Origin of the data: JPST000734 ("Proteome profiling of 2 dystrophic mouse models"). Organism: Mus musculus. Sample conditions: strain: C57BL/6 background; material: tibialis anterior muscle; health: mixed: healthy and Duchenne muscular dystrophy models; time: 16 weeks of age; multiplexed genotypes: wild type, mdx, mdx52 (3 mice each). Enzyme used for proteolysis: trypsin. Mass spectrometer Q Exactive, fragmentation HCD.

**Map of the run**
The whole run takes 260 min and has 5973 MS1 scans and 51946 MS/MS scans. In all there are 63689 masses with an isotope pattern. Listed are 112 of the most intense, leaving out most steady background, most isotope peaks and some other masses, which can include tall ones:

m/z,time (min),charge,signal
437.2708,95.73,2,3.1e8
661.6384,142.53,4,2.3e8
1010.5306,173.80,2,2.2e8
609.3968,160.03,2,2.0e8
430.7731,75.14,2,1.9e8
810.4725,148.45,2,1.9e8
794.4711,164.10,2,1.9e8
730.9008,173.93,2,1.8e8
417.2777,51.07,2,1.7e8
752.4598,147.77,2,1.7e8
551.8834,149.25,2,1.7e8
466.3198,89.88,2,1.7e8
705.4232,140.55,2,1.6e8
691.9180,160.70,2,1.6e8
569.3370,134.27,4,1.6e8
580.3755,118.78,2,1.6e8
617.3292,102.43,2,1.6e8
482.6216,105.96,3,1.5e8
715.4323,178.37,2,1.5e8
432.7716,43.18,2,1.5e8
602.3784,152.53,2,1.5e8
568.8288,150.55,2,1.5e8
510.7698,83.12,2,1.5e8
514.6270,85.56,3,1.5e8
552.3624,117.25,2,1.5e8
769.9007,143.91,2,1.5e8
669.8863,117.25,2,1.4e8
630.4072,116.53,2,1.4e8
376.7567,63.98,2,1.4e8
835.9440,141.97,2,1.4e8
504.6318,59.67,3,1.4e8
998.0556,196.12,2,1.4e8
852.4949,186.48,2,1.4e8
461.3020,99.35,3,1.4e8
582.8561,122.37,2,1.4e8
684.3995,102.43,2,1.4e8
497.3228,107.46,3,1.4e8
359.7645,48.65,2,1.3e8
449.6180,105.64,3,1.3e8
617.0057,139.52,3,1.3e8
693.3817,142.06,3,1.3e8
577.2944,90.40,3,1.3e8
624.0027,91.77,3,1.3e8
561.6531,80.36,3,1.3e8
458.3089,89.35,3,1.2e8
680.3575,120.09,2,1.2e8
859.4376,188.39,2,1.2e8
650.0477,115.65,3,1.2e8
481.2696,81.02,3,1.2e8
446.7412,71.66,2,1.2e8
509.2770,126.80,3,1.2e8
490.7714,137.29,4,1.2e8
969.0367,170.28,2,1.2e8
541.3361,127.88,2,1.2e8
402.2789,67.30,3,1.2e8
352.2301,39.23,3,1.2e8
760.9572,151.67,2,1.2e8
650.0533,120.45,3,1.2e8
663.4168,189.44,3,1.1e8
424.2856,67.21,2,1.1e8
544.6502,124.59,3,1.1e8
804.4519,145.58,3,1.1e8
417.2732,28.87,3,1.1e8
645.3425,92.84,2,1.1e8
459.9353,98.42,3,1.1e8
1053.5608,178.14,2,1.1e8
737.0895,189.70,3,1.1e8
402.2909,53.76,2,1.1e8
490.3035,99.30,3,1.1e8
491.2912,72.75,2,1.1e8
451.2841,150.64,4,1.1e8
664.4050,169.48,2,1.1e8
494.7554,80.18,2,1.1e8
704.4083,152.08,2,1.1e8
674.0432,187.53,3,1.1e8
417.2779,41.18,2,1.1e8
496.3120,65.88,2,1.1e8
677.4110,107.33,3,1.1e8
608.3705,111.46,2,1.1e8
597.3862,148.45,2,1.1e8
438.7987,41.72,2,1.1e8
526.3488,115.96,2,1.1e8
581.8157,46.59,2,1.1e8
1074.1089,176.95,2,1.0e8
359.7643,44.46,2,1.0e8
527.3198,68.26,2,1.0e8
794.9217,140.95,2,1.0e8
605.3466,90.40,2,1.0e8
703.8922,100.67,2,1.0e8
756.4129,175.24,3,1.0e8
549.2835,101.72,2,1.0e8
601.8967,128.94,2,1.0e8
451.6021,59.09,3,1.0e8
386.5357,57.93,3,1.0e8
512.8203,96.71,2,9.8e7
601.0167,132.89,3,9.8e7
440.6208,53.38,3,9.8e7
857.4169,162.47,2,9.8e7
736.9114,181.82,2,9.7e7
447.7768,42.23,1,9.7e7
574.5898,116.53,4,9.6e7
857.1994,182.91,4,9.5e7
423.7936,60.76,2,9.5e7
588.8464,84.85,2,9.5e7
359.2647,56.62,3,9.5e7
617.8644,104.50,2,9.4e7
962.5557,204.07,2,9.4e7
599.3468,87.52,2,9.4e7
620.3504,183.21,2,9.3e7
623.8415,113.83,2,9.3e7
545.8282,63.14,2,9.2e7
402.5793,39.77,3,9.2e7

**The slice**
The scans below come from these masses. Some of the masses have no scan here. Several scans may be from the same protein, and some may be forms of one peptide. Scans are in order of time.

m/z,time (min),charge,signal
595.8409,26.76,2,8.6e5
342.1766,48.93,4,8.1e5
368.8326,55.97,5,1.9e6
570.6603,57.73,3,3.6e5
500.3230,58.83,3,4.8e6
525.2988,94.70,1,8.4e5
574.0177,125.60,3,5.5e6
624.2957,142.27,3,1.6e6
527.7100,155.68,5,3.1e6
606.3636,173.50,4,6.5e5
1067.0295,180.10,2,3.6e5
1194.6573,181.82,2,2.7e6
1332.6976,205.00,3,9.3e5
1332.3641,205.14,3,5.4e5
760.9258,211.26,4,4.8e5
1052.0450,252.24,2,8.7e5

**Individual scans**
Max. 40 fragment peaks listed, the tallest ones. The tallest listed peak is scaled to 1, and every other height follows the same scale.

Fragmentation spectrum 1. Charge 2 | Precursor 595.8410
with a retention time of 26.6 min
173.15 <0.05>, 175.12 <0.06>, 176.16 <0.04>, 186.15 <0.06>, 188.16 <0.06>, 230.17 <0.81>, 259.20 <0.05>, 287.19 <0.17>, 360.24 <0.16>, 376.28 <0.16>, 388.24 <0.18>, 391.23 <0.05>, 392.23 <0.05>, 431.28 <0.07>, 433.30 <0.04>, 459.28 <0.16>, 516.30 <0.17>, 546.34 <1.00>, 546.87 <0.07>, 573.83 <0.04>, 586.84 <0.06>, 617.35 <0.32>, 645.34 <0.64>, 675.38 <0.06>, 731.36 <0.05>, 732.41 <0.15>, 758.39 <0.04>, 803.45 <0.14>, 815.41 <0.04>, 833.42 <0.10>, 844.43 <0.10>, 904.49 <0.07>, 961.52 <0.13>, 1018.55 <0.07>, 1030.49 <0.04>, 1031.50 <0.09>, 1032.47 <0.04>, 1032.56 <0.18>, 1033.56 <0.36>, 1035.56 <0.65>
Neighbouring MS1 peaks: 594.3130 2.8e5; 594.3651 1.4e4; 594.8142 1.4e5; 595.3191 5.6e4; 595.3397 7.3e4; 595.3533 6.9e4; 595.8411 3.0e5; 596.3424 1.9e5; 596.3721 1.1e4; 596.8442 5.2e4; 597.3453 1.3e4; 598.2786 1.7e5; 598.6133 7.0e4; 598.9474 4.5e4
Best candidate: [+229.1629]-ASAASRGSVR
Confidence: 70%
Annotated peaks:
  175.12 y1
  230.17 intact tag
  360.24 a2
  388.24 b2
  431.28 a3
  459.28 b3
  586.84 p-H2O^2+
  617.35 b5
  732.41 y7
  803.45 y8

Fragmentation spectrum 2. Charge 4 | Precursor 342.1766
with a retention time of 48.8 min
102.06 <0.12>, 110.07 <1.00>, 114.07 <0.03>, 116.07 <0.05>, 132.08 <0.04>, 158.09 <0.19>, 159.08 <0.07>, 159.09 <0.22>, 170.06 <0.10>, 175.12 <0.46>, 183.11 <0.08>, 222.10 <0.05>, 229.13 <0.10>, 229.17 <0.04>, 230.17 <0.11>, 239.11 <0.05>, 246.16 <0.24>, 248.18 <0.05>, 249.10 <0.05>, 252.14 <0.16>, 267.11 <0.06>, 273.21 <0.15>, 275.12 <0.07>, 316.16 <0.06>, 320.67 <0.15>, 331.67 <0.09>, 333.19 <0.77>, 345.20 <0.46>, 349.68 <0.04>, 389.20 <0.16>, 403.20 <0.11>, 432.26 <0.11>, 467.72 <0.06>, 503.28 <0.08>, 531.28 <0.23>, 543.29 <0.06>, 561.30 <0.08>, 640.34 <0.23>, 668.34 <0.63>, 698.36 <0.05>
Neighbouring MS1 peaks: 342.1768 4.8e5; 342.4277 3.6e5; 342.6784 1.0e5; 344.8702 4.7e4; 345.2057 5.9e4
Best candidate: [+229.1629]-DWHHEVSAR
Confidence: 99%
Protein: PDZ and LIM domain 5 (Pdlim5, Q9CRA2)
Annotated peaks:
  102.06 immonium E
  110.07 immonium H
  158.09 y1-NH3
  159.08 internal-SA
  159.09 immonium W
  175.12 y1
  229.13 y2-NH3
  230.17 intact tag
  239.11 internal-HE-CO
  246.16 y2
  249.10 internal-HE-H2O
  267.11 internal-HE
  275.12 internal-HH
  316.16 y3-NH3
  333.19 y3
  345.20 b1
  349.68 y6^2+
  403.20 b4^2+
  432.26 y4
  467.72 b5^2+
  503.28 a2
  531.28 b2
  543.29 y5-H2O
  561.30 y5
  640.34 a3
  668.34 b3
  698.36 y6

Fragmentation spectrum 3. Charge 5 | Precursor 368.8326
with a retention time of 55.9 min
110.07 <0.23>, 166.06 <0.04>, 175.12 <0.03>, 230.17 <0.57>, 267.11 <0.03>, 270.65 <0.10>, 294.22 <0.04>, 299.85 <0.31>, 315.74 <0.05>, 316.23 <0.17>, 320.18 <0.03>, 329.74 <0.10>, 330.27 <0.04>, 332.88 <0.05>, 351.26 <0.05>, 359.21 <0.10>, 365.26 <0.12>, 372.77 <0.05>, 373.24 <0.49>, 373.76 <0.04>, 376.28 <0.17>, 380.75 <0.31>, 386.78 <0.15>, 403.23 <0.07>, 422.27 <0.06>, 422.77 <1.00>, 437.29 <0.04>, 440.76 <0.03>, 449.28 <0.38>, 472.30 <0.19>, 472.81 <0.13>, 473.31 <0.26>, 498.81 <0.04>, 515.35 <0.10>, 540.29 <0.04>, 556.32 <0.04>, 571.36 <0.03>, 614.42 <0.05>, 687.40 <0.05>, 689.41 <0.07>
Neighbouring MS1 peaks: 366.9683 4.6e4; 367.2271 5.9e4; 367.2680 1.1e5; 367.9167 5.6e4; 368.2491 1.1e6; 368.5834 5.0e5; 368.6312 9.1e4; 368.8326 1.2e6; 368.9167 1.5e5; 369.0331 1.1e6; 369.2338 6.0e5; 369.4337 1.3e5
Best candidate: [+229.1629]-K[+229.1629]AADVHEVRK[+229.1629]
Confidence: 99%
Protein: Pyruvate kinase PKM (Pkm, P52480)
Annotated peaks:
  110.07 immonium H
  230.17 intact tag
  267.11 internal-HE
  294.22 b1^2+
  299.85 y5^3+
  316.23 y3^2+
  329.74 b2^2+
  332.88 y6^3+
  365.26 b3^2+
  376.28 y1
  380.75 y4^2+
  422.77 b4^2+
  440.76 y5-NH3^2+
  449.28 y5^2+
  472.30 b5^2+
  472.81 b5^2+ isotope
  498.81 y6^2+
  515.35 y2-NH3
  556.32 y7^2+
  614.42 y3-NH3

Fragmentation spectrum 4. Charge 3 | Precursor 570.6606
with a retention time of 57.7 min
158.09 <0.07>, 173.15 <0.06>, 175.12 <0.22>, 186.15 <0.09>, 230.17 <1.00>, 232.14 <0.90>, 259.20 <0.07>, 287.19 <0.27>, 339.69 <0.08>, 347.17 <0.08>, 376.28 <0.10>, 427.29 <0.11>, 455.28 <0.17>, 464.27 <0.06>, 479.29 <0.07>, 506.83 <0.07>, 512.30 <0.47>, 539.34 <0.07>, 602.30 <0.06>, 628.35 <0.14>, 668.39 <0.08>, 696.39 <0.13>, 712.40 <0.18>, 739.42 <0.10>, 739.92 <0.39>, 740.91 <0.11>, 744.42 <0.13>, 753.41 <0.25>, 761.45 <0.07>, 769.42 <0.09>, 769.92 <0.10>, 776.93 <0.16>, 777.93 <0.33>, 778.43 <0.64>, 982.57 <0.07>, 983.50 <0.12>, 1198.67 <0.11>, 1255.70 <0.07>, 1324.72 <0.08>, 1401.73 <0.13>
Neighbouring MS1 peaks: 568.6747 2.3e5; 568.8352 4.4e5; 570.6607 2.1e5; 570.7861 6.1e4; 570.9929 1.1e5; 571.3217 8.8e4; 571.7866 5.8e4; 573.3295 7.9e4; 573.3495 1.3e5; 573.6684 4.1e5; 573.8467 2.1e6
Best candidate: [+229.1629]-GPAGPSGPVGK[+229.1629]DGR
Confidence: 99%
Protein: Collagen alpha-2(I) chain (Col1a2, Q01149)
Annotated peaks:
  158.09 y1-NH3
  175.12 y1
  230.17 intact tag
  232.14 y2
  259.20 a1
  287.19 b1
  347.17 y3
  427.29 a3
  455.28 b3
  479.29 y7^2+
  512.30 b4
  628.35 y11^2+
  668.39 a6
  696.39 b6
  712.40 y13^2+
  739.92 b12^2+
  744.42 y5-NH3
  753.41 b7
  761.45 y5
  1198.67 y10
  1255.70 y11

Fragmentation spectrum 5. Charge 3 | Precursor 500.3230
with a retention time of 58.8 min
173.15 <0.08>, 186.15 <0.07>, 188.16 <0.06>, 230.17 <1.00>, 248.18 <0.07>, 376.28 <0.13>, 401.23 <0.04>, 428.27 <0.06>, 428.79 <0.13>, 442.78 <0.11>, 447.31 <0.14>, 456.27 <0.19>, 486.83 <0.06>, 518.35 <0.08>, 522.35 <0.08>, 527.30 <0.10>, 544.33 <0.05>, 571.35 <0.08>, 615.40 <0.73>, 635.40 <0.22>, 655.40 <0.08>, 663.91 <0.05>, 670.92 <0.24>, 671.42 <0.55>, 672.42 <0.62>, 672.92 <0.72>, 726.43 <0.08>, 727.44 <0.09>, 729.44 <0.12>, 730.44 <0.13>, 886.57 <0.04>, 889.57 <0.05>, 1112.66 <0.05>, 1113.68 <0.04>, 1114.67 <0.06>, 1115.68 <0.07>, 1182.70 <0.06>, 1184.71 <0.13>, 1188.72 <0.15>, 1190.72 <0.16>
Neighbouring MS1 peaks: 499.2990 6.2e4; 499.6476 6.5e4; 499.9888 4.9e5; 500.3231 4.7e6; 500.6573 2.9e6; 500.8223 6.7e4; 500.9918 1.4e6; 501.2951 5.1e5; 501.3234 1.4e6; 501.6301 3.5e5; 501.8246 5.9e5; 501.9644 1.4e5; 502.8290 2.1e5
Best candidate: [+229.1629]-PEAK[+229.1629]PAAK[+229.1629]
Confidence: 99%
Protein: Myosin-binding protein C, fast-type (Mybpc2, Q5XKE0)
Annotated peaks:
  230.17 intact tag
  376.28 y1
  428.27 a2
  442.78 b4^2+
  447.31 y2
  456.27 b2
  486.83 y5^2+
  518.35 y3
  522.35 y6^2+
  527.30 b3
  615.40 y4
  655.40 internal-EAK[+229.1629]P

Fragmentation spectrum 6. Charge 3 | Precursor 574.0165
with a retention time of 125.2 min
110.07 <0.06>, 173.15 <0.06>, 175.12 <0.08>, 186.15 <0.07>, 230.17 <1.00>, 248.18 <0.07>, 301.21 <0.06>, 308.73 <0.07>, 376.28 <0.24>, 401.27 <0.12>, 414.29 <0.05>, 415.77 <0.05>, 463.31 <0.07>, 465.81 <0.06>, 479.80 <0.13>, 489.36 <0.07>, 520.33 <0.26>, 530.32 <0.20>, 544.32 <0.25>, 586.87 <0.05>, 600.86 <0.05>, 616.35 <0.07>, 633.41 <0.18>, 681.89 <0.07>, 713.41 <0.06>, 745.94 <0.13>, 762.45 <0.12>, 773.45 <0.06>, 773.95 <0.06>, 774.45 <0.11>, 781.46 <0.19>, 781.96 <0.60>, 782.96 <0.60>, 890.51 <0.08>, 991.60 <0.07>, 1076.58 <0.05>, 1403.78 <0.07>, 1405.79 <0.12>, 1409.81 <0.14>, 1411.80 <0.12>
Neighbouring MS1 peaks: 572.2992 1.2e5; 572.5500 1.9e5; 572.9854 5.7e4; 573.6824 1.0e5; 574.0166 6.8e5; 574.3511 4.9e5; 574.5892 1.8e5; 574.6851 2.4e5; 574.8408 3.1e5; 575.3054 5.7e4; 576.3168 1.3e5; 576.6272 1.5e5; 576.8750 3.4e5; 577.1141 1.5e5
Best candidate: [+229.1629]-GK[+229.1629]WQELGSK[+229.1629]
Confidence: 99%
Protein: Myosin-binding protein C, fast-type (Mybpc2, Q5XKE0)
Annotated peaks:
  230.17 intact tag
  376.28 y1
  415.77 b3^2+
  463.31 y2
  479.80 b4^2+
  520.33 y3
  544.32 b5^2+
  600.86 b6^2+
  633.41 y4
  762.45 y5
  890.51 y6
  1076.58 y7

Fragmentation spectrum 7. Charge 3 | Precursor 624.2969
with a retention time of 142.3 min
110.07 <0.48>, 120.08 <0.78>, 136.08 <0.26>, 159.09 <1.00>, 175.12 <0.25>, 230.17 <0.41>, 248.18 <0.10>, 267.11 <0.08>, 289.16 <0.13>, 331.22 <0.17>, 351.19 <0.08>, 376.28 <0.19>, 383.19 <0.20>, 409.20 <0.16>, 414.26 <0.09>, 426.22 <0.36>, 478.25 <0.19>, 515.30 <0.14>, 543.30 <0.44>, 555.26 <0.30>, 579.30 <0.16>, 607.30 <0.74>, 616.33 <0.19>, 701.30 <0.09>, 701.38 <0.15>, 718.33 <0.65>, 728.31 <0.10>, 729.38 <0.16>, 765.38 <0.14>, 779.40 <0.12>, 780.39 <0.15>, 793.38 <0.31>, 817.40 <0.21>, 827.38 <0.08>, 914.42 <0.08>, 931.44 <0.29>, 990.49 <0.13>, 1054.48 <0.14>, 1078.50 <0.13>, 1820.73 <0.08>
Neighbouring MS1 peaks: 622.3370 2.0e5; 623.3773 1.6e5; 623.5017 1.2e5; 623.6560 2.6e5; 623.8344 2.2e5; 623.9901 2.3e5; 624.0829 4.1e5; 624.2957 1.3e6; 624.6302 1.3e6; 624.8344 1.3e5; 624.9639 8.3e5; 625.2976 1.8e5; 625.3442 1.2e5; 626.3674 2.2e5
Best candidate: [+229.1629]-TM[+15.9949]EWFNVYEHNR
Confidence: 99%
Protein: Myosin-binding protein C, fast-type (Mybpc2, Q5XKE0)
Annotated peaks:
  110.07 immonium H
  120.08 immonium F
  136.08 immonium Y
  159.09 immonium W
  175.12 y1
  230.17 intact tag
  267.11 internal-EH
  289.16 y2
  331.22 b1
  414.26 b2-CH4SO
  426.22 y3
  478.25 b2
  543.30 b3-CH4SO
  555.26 y4
  579.30 a3
  607.30 b3
  701.30 y5-NH3
  718.33 y5
  729.38 b4-CH4SO
  765.38 a4
  793.38 b4
  817.40 y6
  914.42 y7-NH3
  931.44 y7
  990.49 b6-CH4SO
  1054.48 b6
  1078.50 y8

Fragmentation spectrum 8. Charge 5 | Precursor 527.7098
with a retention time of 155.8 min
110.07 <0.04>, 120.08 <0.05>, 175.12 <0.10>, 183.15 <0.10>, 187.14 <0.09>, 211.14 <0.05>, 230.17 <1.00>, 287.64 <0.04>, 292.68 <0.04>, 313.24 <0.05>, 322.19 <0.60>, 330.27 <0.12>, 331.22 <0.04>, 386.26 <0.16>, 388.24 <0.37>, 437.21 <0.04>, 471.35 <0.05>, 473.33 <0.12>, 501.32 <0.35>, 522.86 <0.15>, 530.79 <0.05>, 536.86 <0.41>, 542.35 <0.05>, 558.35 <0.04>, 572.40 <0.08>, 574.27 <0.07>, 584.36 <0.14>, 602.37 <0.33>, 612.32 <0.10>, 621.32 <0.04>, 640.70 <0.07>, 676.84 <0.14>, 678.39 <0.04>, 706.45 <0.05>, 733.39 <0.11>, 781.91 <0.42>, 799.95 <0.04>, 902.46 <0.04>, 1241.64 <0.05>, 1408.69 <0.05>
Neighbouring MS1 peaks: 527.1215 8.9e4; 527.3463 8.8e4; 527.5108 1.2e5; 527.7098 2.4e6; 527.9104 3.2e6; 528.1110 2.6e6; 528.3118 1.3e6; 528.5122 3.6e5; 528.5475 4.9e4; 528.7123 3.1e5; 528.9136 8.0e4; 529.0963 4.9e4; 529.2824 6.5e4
Best candidate: [+229.1629]-TGITLK[+229.1629]PLEYK[+229.1629]EHDFR
Confidence: 99%
Protein: Myosin-binding protein C, fast-type (Mybpc2, Q5XKE0)
Annotated peaks:
  110.07 immonium H
  120.08 immonium F
  175.12 y1
  183.15 internal-PL-CO
  211.14 internal-PL
  230.17 intact tag
  287.64 y4^2+
  322.19 y2
  331.22 b1
  388.24 b2
  437.21 y3
  471.35 internal-LK[+229.1629]
  473.33 a3
  501.32 b3
  530.79 y6^2+
  536.86 b6^2+
  572.40 internal-TLK[+229.1629]
  574.27 y4
  584.36 b4-H2O
  602.37 b4
  612.32 y7^2+
  640.70 y11^3+
  676.84 y8^2+
  678.39 y12^3+
  706.45 b9^2+
  733.39 y9^2+
  781.91 y10^2+

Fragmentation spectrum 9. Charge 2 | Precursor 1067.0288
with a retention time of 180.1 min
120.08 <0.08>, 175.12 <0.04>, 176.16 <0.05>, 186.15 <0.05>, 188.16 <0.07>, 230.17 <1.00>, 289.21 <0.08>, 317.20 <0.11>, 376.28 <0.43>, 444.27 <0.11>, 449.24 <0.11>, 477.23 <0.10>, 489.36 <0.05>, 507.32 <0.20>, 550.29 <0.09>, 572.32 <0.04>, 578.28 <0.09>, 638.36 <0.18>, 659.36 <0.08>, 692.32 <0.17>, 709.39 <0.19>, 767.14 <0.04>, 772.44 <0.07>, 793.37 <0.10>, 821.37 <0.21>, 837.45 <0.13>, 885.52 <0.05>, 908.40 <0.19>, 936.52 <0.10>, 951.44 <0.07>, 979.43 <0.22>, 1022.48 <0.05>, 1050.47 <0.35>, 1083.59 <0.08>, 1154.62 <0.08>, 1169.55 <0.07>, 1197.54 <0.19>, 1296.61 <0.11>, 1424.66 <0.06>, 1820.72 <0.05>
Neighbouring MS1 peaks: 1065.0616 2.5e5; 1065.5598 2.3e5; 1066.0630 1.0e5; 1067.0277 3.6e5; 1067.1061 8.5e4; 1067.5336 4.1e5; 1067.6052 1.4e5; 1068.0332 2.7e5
Best candidate: [+229.1629]-SC[+57.0215]TNESAAFVQAMMK[+229.1629]
Confidence: 99%
Protein: Carnitine O-palmitoyltransferase 1, muscle isoform (Cpt1b, Q924X2)
Annotated peaks:
  120.08 immonium F
  230.17 intact tag
  289.21 a1
  317.20 b1
  376.28 y1
  449.24 a2
  477.23 b2
  507.32 y2
  550.29 a3
  578.28 b3
  638.36 y3
  692.32 b4
  709.39 y4
  793.37 a5
  821.37 b5
  837.45 y5
  908.40 b6
  936.52 y6
  951.44 a7
  979.43 b7
  1022.48 a8
  1050.47 b8
  1083.59 y7
  1154.62 y8
  1169.55 a9
  1197.54 b9
  1296.61 b10
  1424.66 b11

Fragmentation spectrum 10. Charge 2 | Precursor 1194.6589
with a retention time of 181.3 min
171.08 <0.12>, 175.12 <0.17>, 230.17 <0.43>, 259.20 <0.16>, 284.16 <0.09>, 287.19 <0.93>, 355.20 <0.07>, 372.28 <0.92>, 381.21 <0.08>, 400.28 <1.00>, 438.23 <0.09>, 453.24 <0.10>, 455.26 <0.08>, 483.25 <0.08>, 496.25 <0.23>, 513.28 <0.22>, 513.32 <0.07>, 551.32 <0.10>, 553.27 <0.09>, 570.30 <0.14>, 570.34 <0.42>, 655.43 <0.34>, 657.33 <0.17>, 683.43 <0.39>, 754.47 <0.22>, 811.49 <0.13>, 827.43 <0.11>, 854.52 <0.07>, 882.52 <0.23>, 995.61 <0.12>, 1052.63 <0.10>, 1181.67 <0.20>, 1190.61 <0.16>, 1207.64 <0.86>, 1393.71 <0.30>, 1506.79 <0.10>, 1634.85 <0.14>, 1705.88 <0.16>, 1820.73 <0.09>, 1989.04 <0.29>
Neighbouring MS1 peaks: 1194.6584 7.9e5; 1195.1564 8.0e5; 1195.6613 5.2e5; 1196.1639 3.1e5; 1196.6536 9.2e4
Best candidate: [+229.1629]-GLP[+15.9949]GIAGALGEP[+15.9949]GPLGISGPP[+15.9949]GAR
Confidence: 65%
Protein: Collagen alpha-2(I) chain (Col1a2, Q01149), if the peptide is right
Annotated peaks:
  171.08 internal-P[+15.9949]G
  175.12 y1
  230.17 intact tag
  259.20 a1
  284.16 internal-LP[+15.9949]G
  287.19 b1
  355.20 internal-P[+15.9949]GIA
  372.28 a2
  381.21 internal-P[+15.9949]GPL
  400.28 b2
  438.23 internal-P[+15.9949]GPLG
  483.25 internal-P[+15.9949]GIAGA
  496.25 y5-NH3
  513.28 y5
  513.32 b3
  551.32 internal-P[+15.9949]GPLGI
  553.27 y6-NH3
  570.30 y6
  570.34 b4
  655.43 a5
  657.33 y7
  683.43 b5
  754.47 b6
  811.49 b7
  827.43 y9
  854.52 a8
  882.52 b8
  995.61 b9
  1052.63 b10
  1181.67 b11
  1190.61 y13-NH3
  1207.64 y13
  1393.71 y15
  1506.79 y16
  1634.85 y18
  1705.88 y19
  1989.04 y22

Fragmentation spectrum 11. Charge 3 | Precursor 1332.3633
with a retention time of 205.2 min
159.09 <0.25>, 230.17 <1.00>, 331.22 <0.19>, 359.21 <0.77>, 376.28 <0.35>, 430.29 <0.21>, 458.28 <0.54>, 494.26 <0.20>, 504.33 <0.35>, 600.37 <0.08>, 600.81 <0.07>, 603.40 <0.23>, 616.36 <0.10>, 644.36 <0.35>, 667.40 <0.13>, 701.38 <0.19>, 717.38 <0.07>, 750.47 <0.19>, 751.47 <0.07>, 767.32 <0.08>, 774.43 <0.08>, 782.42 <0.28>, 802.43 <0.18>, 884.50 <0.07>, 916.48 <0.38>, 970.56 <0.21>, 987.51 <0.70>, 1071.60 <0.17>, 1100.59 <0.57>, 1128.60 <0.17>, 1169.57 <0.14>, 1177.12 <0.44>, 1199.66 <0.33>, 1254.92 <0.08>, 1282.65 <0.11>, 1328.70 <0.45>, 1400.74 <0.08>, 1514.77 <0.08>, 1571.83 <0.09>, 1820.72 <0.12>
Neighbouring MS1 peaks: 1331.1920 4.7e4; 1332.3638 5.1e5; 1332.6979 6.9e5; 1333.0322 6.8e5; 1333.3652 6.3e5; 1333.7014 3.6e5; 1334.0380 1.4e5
Best candidate: [+229.1629]-EVWGTNALVEWQPPK[+229.1629]DDGNSEITGYFVQK[+229.1629]
Confidence: 99%
Protein: Myosin-binding protein C, fast-type (Mybpc2, Q5XKE0)
Annotated peaks:
  159.09 immonium W
  230.17 intact tag
  331.22 a1
  359.21 b1
  376.28 y1
  430.29 a2
  458.28 b2
  504.33 y2
  603.40 y3
  616.36 a3
  644.36 b3
  667.40 internal-PPK[+229.1629]D
  701.38 b4
  750.47 y4
  751.47 y4 isotope
  774.43 a5
  782.42 internal-PPK[+229.1629]DD
  802.43 b5
  916.48 b6
  970.56 y6
  987.51 b7
  1071.60 y7
  1100.59 b8
  1128.60 y16^2+
  1177.12 y17^2+
  1199.66 b9
  1328.70 b10
  1514.77 b11
  1571.83 y12

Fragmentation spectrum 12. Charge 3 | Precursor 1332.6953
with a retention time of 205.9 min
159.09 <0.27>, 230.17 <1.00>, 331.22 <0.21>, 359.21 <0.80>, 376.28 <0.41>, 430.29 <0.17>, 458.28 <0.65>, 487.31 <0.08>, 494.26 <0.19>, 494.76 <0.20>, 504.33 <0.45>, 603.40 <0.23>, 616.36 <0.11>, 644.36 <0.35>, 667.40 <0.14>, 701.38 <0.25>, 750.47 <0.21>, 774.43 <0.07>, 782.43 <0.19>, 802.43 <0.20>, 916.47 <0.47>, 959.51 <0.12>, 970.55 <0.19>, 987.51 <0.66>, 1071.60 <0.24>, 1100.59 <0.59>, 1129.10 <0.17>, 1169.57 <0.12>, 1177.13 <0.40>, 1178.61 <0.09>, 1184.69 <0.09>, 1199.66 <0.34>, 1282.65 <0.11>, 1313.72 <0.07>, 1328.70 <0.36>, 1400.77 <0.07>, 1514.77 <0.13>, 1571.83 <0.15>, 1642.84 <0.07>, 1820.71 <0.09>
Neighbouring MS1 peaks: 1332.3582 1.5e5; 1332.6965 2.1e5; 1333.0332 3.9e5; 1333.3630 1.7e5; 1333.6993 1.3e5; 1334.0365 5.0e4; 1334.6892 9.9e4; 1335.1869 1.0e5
Best candidate: [+229.1629]-EVWGTNALVEWQPPK[+229.1629]DDGNSEITGYFVQK[+229.1629] at M+1
Confidence: 70%
Also possible: [+229.1629]-EVWGTNALVEWQPPK[+229.1629]DDGN[+0.9840]SEITGYFVQK[+229.1629] [15%]
The 1 Da shift has two readings: isotope or deamidation.
Protein: Myosin-binding protein C, fast-type (Mybpc2, Q5XKE0)
Annotated peaks (top candidate):
  159.09 immonium W
  230.17 intact tag
  331.22 a1
  359.21 b1
  376.28 y1
  430.29 a2
  458.28 b2
  487.31 y2-NH3
  504.33 y2
  603.40 y3
  616.36 a3
  644.36 b3
  667.40 internal-PPK[+229.1629]D
  701.38 b4
  750.47 y4
  774.43 a5
  782.43 internal-PPK[+229.1629]DD
  802.43 b5
  916.47 b6
  959.51 a7
  970.55 y6
  987.51 b7
  1071.60 y7
  1100.59 b8
  1177.13 y17^2+
  1184.69 y8
  1199.66 b9
  1313.72 y9
  1328.70 b10
  1400.77 y10
  1514.77 b11
  1571.83 y12
  1642.84 b12

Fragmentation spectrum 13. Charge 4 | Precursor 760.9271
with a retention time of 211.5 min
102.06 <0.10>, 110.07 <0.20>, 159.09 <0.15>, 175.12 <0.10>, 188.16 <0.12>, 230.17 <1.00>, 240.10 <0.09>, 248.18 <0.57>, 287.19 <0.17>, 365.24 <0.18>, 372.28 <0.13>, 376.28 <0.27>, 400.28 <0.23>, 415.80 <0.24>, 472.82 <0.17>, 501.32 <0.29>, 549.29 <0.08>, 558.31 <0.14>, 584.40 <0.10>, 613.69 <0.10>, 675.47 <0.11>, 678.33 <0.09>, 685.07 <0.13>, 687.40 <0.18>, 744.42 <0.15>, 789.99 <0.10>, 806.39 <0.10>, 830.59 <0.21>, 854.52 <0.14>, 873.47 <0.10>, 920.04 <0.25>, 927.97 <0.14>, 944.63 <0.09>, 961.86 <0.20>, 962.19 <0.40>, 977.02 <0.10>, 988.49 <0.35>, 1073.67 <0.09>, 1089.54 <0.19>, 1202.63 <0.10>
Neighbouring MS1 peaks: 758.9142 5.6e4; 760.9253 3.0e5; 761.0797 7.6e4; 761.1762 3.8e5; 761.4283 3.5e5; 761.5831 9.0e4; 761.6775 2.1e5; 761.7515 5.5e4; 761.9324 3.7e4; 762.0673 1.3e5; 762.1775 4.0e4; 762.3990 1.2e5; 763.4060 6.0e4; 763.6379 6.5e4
Best candidate: unidentified

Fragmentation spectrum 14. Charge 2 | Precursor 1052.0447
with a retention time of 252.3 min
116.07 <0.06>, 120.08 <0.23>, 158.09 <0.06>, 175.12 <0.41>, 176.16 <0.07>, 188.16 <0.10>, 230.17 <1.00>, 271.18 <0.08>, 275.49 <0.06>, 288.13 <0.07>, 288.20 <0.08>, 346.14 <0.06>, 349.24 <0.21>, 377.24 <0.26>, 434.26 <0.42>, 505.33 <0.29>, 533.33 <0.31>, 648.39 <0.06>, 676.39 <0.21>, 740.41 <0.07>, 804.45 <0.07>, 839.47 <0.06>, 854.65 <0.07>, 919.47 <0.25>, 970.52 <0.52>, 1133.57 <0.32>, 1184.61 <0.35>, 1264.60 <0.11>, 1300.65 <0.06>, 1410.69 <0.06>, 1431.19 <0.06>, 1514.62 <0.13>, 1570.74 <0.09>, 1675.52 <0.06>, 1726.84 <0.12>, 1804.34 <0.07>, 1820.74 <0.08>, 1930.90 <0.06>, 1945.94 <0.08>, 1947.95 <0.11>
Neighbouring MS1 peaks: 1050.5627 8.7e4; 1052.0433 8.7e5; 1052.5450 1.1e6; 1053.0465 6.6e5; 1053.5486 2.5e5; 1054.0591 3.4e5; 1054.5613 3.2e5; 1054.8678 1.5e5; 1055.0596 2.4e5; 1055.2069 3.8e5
Best candidate: [+229.1629]-FGVE[+14.0157]QDVDMVFASFIR
Confidence: 90%
Protein: Pyruvate kinase PKM (Pkm, P52480)
Annotated peaks:
  120.08 immonium F
  158.09 y1-NH3
  175.12 y1
  230.17 intact tag
  271.18 y2-NH3
  288.20 y2
  346.14 internal-VDM
  349.24 a1
  377.24 b1
  434.26 b2
  505.33 a3
  533.33 b3
  648.39 a4
  676.39 b4
  740.41 y6
  804.45 b5
  839.47 y7
  919.47 b6
  970.52 y8
  1133.57 b8
  1184.61 y10
  1264.60 b9
  1570.74 y13
  1726.84 y15

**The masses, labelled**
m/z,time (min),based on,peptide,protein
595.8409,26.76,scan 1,[+229.1629]-ASAASRGSVR (uncertain),-
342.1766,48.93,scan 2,[+229.1629]-DWHHEVSAR,Pdlim5
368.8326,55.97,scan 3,[+229.1629]-K[+229.1629]AADVHEVRK[+229.1629],Pkm
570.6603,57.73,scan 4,[+229.1629]-GPAGPSGPVGK[+229.1629]DGR,Col1a2
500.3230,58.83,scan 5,[+229.1629]-PEAK[+229.1629]PAAK[+229.1629],Mybpc2
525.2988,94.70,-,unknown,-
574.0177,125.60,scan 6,[+229.1629]-GK[+229.1629]WQELGSK[+229.1629],Mybpc2
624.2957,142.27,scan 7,[+229.1629]-TM[+15.9949]EWFNVYEHNR,Mybpc2
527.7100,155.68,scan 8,[+229.1629]-TGITLK[+229.1629]PLEYK[+229.1629]EHDFR,Mybpc2
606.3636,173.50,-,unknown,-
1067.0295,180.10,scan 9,[+229.1629]-SC[+57.0215]TNESAAFVQAMMK[+229.1629],Cpt1b
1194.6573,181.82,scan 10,[+229.1629]-GLP[+15.9949]GIAGALGEP[+15.9949]GPLGISGPP[+15.9949]GAR (uncertain),"Col1a2, if the peptide is right"
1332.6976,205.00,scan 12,[+229.1629]-EVWGTNALVEWQPPK[+229.1629]DDGNSEITGYFVQK[+229.1629] at M+1 (uncertain),Mybpc2
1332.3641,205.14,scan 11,[+229.1629]-EVWGTNALVEWQPPK[+229.1629]DDGNSEITGYFVQK[+229.1629],Mybpc2
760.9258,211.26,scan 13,unknown,-
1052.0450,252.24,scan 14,[+229.1629]-FGVE[+14.0157]QDVDMVFASFIR,Pkm

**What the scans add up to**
- Scans 3 and 14: 2 peptides of Pyruvate kinase PKM (Pkm, P52480). These scans cover residues 231-256 of its 531 residues.
- Scans 5, 6, 7, 8, 11 and 12: 5 peptides of Myosin-binding protein C, fast-type (Mybpc2, Q5XKE0). These scans cover residues 2-9, 87-95, 938-966, 971-982 and 1025-1040 of its 1136 residues.